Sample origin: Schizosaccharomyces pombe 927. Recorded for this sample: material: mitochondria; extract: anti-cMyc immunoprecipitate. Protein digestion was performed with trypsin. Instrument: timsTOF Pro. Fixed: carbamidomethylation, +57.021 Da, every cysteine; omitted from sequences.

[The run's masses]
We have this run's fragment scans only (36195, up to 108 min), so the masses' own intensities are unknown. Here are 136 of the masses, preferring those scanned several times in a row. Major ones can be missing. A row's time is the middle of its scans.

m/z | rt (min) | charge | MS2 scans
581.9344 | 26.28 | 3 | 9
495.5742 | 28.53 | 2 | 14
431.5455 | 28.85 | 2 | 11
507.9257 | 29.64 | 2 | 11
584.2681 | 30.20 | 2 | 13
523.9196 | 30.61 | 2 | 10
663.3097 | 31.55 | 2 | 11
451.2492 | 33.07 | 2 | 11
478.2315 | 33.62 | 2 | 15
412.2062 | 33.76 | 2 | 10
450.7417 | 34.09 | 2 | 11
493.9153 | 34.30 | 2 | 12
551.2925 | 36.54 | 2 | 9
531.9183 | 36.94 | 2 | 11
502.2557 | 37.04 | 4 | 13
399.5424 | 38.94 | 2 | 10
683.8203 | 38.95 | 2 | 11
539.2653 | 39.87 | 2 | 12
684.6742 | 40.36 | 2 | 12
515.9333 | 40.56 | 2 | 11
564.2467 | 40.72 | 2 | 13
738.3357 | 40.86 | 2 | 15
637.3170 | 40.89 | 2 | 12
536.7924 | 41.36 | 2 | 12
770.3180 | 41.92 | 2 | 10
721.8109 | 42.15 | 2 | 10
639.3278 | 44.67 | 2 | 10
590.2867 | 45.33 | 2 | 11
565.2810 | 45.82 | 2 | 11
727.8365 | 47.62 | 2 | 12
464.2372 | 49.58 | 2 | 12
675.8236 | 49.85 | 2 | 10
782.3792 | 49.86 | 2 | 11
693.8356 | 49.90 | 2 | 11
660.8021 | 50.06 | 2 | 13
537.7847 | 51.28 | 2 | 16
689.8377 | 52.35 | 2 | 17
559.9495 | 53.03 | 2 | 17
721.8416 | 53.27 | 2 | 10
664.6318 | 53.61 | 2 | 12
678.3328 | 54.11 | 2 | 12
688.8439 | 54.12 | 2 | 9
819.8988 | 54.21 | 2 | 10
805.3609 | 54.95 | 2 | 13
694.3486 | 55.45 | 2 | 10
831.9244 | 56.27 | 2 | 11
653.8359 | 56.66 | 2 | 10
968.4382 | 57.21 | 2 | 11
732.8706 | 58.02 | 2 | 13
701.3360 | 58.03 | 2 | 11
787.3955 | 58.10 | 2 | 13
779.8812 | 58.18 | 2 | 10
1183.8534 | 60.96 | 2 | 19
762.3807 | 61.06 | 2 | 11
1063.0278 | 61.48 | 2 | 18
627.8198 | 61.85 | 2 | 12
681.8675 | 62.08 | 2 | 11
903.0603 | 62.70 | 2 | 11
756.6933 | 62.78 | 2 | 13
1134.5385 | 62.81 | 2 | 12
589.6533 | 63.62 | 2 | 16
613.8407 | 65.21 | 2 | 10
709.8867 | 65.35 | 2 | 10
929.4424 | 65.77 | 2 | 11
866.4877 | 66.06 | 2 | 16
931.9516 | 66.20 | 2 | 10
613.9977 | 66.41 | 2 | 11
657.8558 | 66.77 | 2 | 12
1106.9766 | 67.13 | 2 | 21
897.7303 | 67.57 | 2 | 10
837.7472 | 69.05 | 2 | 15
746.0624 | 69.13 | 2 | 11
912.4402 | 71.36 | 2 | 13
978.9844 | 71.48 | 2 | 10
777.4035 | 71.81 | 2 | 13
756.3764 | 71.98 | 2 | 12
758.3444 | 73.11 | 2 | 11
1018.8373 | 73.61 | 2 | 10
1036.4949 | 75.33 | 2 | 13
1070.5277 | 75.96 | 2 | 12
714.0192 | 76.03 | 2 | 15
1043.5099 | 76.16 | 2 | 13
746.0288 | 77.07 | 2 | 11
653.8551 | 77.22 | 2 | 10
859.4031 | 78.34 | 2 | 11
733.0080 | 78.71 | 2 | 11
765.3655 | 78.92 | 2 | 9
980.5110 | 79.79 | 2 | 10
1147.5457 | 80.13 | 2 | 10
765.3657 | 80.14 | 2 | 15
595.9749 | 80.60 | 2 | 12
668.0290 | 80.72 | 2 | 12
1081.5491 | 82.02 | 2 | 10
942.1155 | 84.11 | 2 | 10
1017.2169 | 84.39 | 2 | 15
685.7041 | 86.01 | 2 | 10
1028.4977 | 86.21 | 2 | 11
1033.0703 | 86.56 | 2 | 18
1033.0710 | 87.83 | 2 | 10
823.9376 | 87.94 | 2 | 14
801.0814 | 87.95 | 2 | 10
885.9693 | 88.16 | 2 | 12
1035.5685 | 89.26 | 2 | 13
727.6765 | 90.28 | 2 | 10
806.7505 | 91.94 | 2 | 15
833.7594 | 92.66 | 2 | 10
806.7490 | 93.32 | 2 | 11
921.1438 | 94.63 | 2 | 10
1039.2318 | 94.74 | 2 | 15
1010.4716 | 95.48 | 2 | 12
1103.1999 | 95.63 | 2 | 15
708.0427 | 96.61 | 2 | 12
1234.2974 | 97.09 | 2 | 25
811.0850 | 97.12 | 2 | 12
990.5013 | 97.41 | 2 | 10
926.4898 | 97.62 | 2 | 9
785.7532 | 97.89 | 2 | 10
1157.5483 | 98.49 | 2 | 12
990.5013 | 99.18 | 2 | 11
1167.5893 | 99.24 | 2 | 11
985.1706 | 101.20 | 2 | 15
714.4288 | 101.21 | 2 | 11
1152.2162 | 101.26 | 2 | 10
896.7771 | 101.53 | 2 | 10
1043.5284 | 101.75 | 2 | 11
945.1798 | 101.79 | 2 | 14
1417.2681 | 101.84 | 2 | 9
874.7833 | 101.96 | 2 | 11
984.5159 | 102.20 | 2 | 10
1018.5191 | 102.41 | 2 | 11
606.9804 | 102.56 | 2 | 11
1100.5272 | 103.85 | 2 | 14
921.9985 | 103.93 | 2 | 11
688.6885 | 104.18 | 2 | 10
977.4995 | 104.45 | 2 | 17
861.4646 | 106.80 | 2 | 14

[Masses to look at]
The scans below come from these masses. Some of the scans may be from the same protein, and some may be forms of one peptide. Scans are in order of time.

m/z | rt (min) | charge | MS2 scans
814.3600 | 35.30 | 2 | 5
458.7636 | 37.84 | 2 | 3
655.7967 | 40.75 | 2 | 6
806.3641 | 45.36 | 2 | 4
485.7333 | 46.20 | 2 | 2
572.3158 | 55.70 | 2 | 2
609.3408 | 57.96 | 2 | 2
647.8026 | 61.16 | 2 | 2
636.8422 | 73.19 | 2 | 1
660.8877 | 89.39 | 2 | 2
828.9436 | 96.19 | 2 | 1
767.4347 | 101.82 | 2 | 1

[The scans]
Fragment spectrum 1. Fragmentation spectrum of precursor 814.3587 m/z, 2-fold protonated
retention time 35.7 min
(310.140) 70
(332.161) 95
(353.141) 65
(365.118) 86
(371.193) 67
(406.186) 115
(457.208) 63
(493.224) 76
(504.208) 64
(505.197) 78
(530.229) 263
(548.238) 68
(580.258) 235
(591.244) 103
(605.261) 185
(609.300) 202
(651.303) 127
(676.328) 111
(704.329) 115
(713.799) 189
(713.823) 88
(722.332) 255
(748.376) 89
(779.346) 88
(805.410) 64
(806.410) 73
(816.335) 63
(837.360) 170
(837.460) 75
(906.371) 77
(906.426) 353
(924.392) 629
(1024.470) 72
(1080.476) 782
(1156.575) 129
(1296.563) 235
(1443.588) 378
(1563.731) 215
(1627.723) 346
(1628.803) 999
Ions assigned: 1080.476 y12, 924.392 y10, 1443.588 y15, 1627.723 parent, 530.229 b5-H2O, 722.332 y8, 580.258 y6, 1296.563 y14, 605.261 b6, 837.360 y9, 651.303 y7, 704.329 b7, 332.161 b3, 493.224 y5, 548.238 b5
Candidate: AIM[+15.9949]SEGVSDAASSSGDK
Confidence: near certain, 99%
From: Nuclear control of ATPase protein 2 (nca2, O74963)

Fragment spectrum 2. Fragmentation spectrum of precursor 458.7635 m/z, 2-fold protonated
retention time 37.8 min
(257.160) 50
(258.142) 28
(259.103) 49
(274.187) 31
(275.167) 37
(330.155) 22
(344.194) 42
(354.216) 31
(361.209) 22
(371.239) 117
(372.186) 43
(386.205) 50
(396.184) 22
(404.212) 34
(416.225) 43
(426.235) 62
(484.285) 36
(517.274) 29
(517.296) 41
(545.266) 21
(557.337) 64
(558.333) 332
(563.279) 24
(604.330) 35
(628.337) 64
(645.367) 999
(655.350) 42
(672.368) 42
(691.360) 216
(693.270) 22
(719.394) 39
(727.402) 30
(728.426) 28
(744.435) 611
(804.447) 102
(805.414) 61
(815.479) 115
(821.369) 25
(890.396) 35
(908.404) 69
Ions assigned: 645.367 y6, 744.435 y7, 558.333 y5, 815.479 y8, 628.337 y6-NH3, 257.160 y2-NH3, 259.103 int(SGN), 372.186 int(SGNL), 484.285 y4-NH3, 274.187 y2, 727.402 y7-NH3, 258.142 int(AVS)
Candidate: TAVSGNLVR
Confidence: near certain, 99%
From: Nuclear control of ATPase protein 2 (nca2, O74963)
Probably co-isolated: IISSIEQK/2 at m/z 459.27, with 404.212 y3, 517.296 y4, 604.330 y5, 691.360 y6, 804.447 y7

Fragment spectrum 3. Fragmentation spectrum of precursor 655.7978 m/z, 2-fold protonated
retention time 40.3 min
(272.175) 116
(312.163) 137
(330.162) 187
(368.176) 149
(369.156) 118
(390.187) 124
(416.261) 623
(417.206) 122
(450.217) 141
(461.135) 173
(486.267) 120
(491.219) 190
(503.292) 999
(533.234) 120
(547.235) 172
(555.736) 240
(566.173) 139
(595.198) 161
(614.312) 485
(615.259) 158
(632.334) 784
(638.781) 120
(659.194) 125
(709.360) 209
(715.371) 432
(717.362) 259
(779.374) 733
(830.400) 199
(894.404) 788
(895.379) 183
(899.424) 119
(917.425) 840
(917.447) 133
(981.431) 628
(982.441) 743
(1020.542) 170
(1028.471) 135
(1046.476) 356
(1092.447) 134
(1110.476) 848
Ions assigned: 503.292 y4, 1110.476 y9, 894.404 y7, 632.334 y5, 982.441 y8 iso1, 779.374 y6, 981.431 y8, 416.261 y3, 715.371 y6-CH4SO, 1046.476 y9-CH4SO, 555.736 y9(2+), 830.400 y7-CH4SO, 491.219 y8(2+), 330.162 b3, 547.235 y9-NH3(2+), 615.259 b6-CH4SO, 1092.447 y9-H2O, 390.187 y6(2+), 417.206 b4, 486.267 y4-NH3
Candidate: SLESDM[+15.9949]ESLQR
Confidence: near certain, 99%
From: Nuclear control of ATPase protein 2 (nca2, O74963)

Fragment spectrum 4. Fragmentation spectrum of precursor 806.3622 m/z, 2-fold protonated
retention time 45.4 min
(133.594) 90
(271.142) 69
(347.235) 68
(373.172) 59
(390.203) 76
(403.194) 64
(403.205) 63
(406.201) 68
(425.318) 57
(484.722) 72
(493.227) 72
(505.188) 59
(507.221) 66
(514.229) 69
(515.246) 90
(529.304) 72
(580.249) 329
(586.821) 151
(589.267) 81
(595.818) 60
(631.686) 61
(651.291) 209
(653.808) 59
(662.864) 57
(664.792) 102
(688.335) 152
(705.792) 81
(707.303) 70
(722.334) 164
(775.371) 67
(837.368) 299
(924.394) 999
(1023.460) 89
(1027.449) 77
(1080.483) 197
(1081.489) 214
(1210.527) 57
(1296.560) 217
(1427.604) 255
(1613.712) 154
Compared with scan 1, this peptide measures about 15.99 Da lighter. Shared peaks include scan 1's y5, y7, y8, y9, y10, y12 and y14. Moved by the same mass: that scan's b6 to 589.267, b7 to 688.335, y15 to 1427.604.
Ions assigned: 924.394 y10, 837.368 y9, 1427.604 y15, 1296.560 y14, 1081.489 y12 iso1, 651.291 y7, 1080.483 y12, 722.334 y8, 688.335 b7, 1023.460 y11, 589.267 b6, 705.792 y15-NH3(2+), 493.227 y5, 514.229 b5-H2O, 406.201 y4, 775.371 b8, 403.205 b4, 373.172 int(SEGV)
Candidate: AIMSEGVSDAASSSGDK
Confidence: near certain, 99%
From: Nuclear control of ATPase protein 2 (nca2, O74963)

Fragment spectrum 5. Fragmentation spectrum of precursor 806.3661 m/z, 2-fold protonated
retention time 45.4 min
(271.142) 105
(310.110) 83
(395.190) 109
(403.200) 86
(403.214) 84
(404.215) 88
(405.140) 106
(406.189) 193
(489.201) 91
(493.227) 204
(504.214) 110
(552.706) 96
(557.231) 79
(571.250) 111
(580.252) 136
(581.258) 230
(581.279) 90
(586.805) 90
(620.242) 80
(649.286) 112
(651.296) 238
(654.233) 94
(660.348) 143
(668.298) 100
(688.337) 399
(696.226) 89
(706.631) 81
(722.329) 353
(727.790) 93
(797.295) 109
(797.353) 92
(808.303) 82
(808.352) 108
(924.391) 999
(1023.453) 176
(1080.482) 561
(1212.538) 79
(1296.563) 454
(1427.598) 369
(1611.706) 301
Same precursor as scan 4 and at about the same time. Shared peaks include that scan's y5, y7, y8, y10, y11, y12, y14 and y15.
Ions assigned: 924.391 y10, 1080.482 y12, 1296.563 y14, 688.337 b7, 1427.598 y15, 722.329 y8, 651.296 y7, 493.227 y5, 406.189 y4, 1023.453 y11, 580.252 y6, 571.250 b6-H2O, 797.353 parent-H2O(2+), 403.200 b4
Candidate: AIMSEGVSDAASSSGDK
Confidence: near certain, 99%
From: Nuclear control of ATPase protein 2 (nca2, O74963)

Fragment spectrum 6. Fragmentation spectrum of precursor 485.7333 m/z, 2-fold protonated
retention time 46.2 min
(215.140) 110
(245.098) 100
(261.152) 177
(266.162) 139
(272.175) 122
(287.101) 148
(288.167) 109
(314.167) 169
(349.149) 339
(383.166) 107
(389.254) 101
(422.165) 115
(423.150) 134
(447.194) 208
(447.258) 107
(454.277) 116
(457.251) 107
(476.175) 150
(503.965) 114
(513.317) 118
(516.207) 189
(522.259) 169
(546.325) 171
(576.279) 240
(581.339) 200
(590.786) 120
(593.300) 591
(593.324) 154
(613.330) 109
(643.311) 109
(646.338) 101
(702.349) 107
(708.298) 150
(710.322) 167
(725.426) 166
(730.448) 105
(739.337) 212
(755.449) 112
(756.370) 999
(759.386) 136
Ions assigned: 756.370 y6, 593.300 y5, 349.149 int(YAN), 576.279 y5-NH3, 739.337 y6-NH3, 447.194 int(ANFN), 261.152 y2, 522.259 y4, 710.322 b6
Candidate: DVYANFNK
Confidence: near certain, 99%
From: Nuclear control of ATPase protein 2 (nca2, O74963)

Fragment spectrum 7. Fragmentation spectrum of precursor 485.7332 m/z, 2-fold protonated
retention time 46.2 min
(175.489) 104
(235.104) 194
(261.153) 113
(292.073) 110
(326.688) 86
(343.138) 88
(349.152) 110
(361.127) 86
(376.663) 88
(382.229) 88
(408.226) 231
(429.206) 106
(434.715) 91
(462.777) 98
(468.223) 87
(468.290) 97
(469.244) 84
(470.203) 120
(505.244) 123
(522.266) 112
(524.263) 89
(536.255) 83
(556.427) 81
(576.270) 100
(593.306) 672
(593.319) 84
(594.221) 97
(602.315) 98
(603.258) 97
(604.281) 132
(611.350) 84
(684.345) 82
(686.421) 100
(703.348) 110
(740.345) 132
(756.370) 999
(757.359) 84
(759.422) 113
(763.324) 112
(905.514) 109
Same precursor as scan 6 and at about the same time. The peaks in common include that scan's y2, y4, y5 and y6.
Ions assigned: 756.370 y6, 593.306 y5, 408.226 y3, 505.244 y4-NH3, 261.153 y2, 522.266 y4, 349.152 int(YAN)
Candidate: DVYANFNK
Confidence: near certain, 99%
From: Nuclear control of ATPase protein 2 (nca2, O74963)

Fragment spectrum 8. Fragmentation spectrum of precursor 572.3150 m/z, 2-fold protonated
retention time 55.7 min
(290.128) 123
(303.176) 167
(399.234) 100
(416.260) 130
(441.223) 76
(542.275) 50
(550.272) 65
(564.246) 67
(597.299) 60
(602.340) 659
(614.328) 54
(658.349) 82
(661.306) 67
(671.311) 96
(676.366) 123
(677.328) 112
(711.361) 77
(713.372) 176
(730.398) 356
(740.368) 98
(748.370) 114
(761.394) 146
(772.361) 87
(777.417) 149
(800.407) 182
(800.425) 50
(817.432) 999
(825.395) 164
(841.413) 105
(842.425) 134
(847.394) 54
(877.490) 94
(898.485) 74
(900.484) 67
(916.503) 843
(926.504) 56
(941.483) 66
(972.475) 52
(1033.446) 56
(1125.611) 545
Ions assigned: 817.432 y6, 916.503 y7, 602.340 y4, 730.398 y5, 800.407 y6-NH3, 713.372 y5-NH3, 303.176 y2, 416.260 y3, 399.234 y3-NH3, 898.485 y7-H2O
Candidate: QVVSQWIQR
Confidence: near certain, 99%
From: Nuclear control of ATPase protein 2 (nca2, O74963)

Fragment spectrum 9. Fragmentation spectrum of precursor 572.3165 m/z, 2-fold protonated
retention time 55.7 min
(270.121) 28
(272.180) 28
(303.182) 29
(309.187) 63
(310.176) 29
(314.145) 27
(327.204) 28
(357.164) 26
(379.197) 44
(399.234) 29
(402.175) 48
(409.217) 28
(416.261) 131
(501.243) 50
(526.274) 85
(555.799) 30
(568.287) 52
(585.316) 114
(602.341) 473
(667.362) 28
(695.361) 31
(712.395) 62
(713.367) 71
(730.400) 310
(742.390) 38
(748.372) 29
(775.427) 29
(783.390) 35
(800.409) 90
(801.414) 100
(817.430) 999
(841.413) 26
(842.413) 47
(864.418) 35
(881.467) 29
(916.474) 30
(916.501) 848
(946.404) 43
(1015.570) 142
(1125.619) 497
The same precursor as scan 8 and at about the same time. Shared peaks include that scan's y3, y4, y5, y6 and y7.
Ions assigned: 817.430 y6, 916.501 y7, 602.341 y4, 730.400 y5, 1015.570 y8, 416.261 y3, 585.316 y4-NH3, 800.409 y6-NH3, 713.367 y5-NH3, 501.243 int(VSQW), 402.175 int(SQW), 399.234 y3-NH3, 310.176 b3-NH3, 327.204 b3, 409.217 y6(2+)
Candidate: QVVSQWIQR
Confidence: near certain, 99%
From: Nuclear control of ATPase protein 2 (nca2, O74963)

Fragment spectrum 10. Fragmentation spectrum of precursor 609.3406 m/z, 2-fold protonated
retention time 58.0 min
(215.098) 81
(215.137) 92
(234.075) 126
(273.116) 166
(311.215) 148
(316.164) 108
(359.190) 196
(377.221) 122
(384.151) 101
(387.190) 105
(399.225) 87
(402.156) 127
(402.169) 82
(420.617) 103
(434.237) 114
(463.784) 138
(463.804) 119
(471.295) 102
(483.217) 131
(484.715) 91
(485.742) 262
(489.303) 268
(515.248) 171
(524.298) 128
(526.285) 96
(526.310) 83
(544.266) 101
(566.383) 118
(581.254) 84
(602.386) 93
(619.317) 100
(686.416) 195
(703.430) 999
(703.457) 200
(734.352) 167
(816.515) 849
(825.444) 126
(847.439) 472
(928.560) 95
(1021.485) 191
Ions assigned: 703.430 y6, 816.515 y7, 489.303 y4, 359.190 y3-NH3, 686.416 y6-NH3, 515.248 b5, 463.784 y8-H2O(2+), 402.156 b4, 825.444 b8-NH3, 471.295 y4-H2O, 384.151 b4-H2O, 602.386 y5, 215.137 int(IT)
Candidate: ADSQITLLQTK
Confidence: very likely, 90%
From: Nuclear control of ATPase protein 2 (nca2, O74963)

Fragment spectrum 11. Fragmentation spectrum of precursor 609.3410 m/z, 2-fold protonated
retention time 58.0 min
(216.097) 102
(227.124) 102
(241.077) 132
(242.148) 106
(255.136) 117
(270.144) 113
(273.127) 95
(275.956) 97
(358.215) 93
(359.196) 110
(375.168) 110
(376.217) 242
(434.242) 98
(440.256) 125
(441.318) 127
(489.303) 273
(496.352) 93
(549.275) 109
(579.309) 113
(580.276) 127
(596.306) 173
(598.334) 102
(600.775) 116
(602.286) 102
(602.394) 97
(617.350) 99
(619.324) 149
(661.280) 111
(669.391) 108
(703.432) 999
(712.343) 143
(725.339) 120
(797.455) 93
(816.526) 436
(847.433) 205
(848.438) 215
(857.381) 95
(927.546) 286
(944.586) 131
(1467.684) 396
Same precursor as scan 10 and at about the same time. The peaks in common include that scan's y4, y5, y6 and y7.
Ions assigned: 703.432 y6, 816.526 y7, 927.546 y8-NH3, 489.303 y4, 376.217 y3, 712.343 b7-NH3, 944.586 y8, 359.196 y3-NH3, 242.148 int(QI), 216.097 int(SQ), 602.394 y5, 358.215 y3-H2O
Candidate: ADSQITLLQTK
Confidence: near certain, 99%
From: Nuclear control of ATPase protein 2 (nca2, O74963)

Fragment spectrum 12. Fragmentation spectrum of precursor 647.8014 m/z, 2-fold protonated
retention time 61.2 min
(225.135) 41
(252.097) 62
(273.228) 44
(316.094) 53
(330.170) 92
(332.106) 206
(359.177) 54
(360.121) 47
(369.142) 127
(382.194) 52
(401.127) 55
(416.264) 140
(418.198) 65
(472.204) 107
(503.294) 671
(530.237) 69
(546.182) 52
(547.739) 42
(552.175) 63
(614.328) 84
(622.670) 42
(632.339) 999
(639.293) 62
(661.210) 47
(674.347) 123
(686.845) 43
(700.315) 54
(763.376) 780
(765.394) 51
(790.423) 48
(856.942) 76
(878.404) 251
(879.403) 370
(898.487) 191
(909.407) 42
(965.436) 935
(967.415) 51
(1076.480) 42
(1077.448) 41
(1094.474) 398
Compared with scan 3, this peptide measures about 15.99 Da lighter. Recurring here: that scan's b3, y3, y4 and y5. Moved by the same mass, divided by the ion's charge: scan 3's y6 to 763.376, y6(2+) to 382.194, y7 to 878.404, y8 to 965.436, y9 to 1094.474.
Ions assigned: 632.339 y5, 965.436 y8, 763.376 y6, 503.294 y4, 1094.474 y9, 878.404 y7, 332.106 int(ESD), 416.264 y3, 330.170 b3, 614.328 y5-H2O, 639.293 parent-NH3(2+), 382.194 y6(2+), 1076.480 y9-H2O, 547.739 y9(2+), 1077.448 y9-NH3
Candidate: SLESDMESLQR
Confidence: near certain, 99%
From: Nuclear control of ATPase protein 2 (nca2, O74963)

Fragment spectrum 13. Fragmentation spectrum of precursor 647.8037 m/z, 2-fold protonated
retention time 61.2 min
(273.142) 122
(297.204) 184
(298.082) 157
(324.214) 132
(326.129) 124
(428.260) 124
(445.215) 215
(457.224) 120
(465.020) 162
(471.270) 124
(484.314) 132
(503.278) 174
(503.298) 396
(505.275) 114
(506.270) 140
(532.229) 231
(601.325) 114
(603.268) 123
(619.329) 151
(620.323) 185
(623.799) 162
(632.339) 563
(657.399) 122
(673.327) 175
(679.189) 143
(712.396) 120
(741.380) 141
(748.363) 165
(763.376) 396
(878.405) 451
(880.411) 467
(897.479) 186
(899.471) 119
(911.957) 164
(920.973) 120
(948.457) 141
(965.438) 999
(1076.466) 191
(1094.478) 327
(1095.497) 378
Same precursor as scan 12 and at about the same time. The peaks in common include scan 12's y4, y5, y6, y7, y8 and y9.
Ions assigned: 965.438 y8, 632.339 y5, 878.405 y7, 503.298 y4, 763.376 y6, 1094.478 y9, 532.229 b5, 1076.466 y9-H2O
Candidate: SLESDMESLQR
Confidence: near certain, 99%
From: Nuclear control of ATPase protein 2 (nca2, O74963)

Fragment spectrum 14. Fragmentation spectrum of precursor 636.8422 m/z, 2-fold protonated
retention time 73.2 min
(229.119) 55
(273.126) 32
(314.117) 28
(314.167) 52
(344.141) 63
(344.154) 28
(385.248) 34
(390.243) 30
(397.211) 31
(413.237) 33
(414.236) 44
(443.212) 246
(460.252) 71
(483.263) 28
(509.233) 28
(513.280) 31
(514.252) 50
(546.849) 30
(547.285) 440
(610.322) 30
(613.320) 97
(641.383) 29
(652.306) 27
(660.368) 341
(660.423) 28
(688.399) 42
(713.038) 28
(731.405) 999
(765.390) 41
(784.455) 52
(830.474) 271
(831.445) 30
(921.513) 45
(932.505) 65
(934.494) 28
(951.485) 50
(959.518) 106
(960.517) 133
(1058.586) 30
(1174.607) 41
Ions assigned: 731.405 y7, 547.285 y5, 660.368 y6, 830.474 y8, 443.212 b4, 959.518 y9, 613.320 b6, 460.252 y4, 229.119 int(VE), 413.237 int(EVAL), 1058.586 y10
Candidate: VDVEVALSGIDR
Confidence: near certain, 99%
From: Nuclear control of ATPase protein 2 (nca2, O74963)

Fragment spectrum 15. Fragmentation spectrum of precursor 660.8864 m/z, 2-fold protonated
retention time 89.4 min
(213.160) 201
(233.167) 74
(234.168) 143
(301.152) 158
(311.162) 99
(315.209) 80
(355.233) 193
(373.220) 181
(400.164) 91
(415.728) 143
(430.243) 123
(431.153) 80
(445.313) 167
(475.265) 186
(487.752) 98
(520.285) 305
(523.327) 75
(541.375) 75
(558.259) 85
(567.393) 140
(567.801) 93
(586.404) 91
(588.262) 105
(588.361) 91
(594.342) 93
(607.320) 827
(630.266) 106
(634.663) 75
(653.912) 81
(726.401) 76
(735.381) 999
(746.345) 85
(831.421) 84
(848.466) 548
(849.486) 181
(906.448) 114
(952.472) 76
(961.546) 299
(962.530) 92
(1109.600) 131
Ions assigned: 735.381 y6, 607.320 y5, 848.466 y7, 520.285 y4, 961.546 y8, 213.160 b2, 355.233 int(LIQ), 373.220 y3, 415.728 y7-H2O(2+), 586.404 b5
Candidate: VLFLIQSFPTR
Confidence: near certain, 99%
From: Nuclear control of ATPase protein 2 (nca2, O74963)

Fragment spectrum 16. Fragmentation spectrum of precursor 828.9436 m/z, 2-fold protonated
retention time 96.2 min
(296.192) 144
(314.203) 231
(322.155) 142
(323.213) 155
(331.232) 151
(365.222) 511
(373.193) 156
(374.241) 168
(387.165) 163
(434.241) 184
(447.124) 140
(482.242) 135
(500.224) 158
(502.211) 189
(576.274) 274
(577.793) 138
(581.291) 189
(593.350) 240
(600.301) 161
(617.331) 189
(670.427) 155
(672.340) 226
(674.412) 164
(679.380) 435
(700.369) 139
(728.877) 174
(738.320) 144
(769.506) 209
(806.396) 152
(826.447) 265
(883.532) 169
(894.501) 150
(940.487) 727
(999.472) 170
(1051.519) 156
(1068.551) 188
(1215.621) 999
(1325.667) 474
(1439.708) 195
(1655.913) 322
Ions assigned: 1215.621 y10, 940.487 y8, 365.222 y3, 1325.667 y11-H2O, 679.380 y6, 826.447 y7, 314.203 b3, 672.340 y11(2+), 1439.708 b12, 1068.551 y9, 728.877 y12(2+), 1051.519 y9-NH3, 296.192 b3-H2O, 700.369 b6-NH3
Candidate: SILQFQNFSNIFAK
Confidence: near certain, 99%
From: Nuclear control of ATPase protein 2 (nca2, O74963)

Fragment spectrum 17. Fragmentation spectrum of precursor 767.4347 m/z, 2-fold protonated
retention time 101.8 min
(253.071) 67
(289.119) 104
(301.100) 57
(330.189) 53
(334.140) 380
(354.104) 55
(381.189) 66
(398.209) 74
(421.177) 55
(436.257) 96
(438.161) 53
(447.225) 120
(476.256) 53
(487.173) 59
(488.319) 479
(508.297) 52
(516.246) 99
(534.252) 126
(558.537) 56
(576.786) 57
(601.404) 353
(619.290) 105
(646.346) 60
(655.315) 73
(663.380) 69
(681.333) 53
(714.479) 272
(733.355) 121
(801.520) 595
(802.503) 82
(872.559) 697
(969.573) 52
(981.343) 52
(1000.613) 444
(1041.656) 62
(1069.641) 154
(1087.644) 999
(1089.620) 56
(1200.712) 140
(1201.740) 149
Ions assigned: 1087.644 y10, 872.559 y8, 801.520 y7, 488.319 y4, 1000.613 y9, 334.140 b3, 601.404 y5, 714.479 y6, 1069.641 y10-H2O, 1200.712 y11, 534.252 b5, 733.355 b7, 447.225 b4, 516.246 b5-H2O
Candidate: DAFISQASLLSLIR
Confidence: near certain, 99%
From: Nuclear control of ATPase protein 2 (nca2, O74963)

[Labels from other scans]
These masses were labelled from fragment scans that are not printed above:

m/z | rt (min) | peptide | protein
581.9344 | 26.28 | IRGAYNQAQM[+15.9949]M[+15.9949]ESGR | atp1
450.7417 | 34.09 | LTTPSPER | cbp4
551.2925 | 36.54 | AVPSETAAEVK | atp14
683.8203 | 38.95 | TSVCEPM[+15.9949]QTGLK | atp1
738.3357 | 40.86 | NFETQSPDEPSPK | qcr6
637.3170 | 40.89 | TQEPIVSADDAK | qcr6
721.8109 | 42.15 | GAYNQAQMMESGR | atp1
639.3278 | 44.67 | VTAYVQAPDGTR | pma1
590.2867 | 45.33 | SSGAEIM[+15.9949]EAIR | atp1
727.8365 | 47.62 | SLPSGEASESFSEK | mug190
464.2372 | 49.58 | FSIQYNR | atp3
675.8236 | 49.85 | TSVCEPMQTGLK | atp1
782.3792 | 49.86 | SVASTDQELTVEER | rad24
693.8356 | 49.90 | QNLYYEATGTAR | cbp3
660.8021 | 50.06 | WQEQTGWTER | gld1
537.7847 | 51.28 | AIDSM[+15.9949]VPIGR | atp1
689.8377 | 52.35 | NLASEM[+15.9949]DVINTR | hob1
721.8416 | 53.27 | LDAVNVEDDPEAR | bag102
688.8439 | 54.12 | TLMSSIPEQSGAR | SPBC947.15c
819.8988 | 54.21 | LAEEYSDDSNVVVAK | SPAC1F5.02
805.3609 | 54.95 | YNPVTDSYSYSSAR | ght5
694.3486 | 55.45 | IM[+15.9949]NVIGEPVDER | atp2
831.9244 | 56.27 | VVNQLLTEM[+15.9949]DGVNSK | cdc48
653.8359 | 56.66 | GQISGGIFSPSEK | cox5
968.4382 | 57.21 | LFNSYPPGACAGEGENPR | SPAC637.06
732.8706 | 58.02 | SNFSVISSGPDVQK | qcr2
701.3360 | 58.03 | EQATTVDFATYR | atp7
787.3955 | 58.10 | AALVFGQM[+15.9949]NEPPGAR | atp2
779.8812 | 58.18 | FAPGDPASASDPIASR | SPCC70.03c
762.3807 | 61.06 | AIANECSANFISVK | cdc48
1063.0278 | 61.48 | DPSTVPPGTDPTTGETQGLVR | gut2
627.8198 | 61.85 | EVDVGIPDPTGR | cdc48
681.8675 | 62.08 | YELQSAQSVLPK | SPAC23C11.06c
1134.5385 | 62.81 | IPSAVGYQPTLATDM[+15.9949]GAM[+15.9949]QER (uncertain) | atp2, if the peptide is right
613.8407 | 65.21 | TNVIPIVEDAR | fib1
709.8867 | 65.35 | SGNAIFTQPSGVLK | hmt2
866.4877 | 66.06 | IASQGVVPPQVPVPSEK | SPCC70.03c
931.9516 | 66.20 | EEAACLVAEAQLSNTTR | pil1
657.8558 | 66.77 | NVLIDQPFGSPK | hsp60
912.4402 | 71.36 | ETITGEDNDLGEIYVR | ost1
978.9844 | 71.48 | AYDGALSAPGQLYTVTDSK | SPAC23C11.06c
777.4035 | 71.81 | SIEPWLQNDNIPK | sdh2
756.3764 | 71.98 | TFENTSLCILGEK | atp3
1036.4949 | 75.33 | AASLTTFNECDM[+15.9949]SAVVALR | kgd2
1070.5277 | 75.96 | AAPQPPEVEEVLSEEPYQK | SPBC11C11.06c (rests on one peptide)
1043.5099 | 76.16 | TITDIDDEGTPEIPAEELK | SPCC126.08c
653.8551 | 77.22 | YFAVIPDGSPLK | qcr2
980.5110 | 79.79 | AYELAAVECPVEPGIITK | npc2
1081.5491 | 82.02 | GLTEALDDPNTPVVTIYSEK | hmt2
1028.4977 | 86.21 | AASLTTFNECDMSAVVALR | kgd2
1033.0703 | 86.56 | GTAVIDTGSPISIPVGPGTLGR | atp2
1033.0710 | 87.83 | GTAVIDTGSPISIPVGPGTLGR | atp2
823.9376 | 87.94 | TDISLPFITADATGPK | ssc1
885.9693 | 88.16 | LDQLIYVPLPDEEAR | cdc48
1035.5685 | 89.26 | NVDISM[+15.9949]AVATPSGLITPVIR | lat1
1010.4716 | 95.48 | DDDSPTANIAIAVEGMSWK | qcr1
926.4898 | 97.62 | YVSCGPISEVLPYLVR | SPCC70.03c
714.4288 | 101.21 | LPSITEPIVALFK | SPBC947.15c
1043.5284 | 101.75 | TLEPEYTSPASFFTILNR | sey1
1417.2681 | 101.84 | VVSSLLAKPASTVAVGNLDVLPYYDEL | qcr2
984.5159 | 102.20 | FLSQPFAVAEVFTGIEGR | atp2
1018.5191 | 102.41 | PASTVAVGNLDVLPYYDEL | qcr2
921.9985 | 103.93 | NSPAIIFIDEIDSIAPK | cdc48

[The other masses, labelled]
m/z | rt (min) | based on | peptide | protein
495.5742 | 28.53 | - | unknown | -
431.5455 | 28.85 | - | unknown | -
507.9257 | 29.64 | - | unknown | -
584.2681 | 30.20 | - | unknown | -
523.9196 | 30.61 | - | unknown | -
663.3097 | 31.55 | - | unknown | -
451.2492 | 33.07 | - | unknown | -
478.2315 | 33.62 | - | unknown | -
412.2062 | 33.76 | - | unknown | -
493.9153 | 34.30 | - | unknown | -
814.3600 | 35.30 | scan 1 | AIM[+15.9949]SEGVSDAASSSGDK | nca2
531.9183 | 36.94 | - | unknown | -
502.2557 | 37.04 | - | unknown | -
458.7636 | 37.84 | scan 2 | TAVSGNLVR | nca2
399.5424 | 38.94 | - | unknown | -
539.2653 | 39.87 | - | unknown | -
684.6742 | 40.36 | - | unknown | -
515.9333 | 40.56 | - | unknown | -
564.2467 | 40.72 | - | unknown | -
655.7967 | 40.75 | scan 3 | SLESDM[+15.9949]ESLQR | nca2
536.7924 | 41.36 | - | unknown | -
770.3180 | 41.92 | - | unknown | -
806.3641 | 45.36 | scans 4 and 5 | AIMSEGVSDAASSSGDK | nca2
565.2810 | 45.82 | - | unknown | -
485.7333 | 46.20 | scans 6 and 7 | DVYANFNK | nca2
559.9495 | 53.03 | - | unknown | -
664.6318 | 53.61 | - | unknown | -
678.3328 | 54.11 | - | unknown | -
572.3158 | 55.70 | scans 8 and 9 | QVVSQWIQR | nca2
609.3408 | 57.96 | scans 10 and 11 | ADSQITLLQTK | nca2
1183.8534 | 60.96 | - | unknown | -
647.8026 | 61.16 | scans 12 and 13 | SLESDMESLQR | nca2
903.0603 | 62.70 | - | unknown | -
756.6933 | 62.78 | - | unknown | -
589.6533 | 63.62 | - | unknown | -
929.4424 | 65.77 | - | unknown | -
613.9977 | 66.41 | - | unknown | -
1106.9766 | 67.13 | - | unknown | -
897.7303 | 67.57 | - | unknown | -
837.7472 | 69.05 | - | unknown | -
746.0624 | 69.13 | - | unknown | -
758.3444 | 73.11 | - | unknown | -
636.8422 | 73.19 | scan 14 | VDVEVALSGIDR | nca2
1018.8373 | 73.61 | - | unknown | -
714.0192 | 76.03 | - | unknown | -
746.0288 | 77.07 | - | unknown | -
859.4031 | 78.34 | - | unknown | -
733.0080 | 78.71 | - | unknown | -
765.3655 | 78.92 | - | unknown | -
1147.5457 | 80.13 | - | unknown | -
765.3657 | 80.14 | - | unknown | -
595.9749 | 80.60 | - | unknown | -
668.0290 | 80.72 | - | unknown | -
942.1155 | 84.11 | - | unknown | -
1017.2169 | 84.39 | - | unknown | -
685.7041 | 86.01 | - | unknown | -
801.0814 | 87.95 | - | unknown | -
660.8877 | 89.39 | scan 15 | VLFLIQSFPTR | nca2
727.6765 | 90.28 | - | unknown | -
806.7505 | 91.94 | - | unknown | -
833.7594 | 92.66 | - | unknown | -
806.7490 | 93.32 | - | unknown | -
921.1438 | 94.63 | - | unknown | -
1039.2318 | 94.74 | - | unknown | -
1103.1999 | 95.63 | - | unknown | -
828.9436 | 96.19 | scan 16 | SILQFQNFSNIFAK | nca2
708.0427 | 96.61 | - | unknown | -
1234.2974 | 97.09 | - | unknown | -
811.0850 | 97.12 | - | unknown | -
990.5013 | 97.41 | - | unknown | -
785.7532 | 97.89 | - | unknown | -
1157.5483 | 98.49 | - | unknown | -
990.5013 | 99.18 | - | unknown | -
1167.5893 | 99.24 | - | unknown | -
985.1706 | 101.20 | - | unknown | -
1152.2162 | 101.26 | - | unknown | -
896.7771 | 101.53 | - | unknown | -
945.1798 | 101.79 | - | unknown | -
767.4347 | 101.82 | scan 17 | DAFISQASLLSLIR | nca2
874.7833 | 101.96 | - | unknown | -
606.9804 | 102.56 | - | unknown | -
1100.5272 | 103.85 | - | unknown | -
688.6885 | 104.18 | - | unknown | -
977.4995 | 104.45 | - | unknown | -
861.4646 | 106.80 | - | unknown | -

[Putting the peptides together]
- Scans 1, 2, 3, 4, 5, 6, 7, 8, 9, 10, 11, 12, 13, 14, 15, 16 and 17: 10 peptides of Nuclear control of ATPase protein 2 (nca2, O74963). These scans cover residues 10-17, 111-121, 132-145, 163-176, 203-219, 230-238, 346-367, 412-420 and 431-442 of its 573 residues.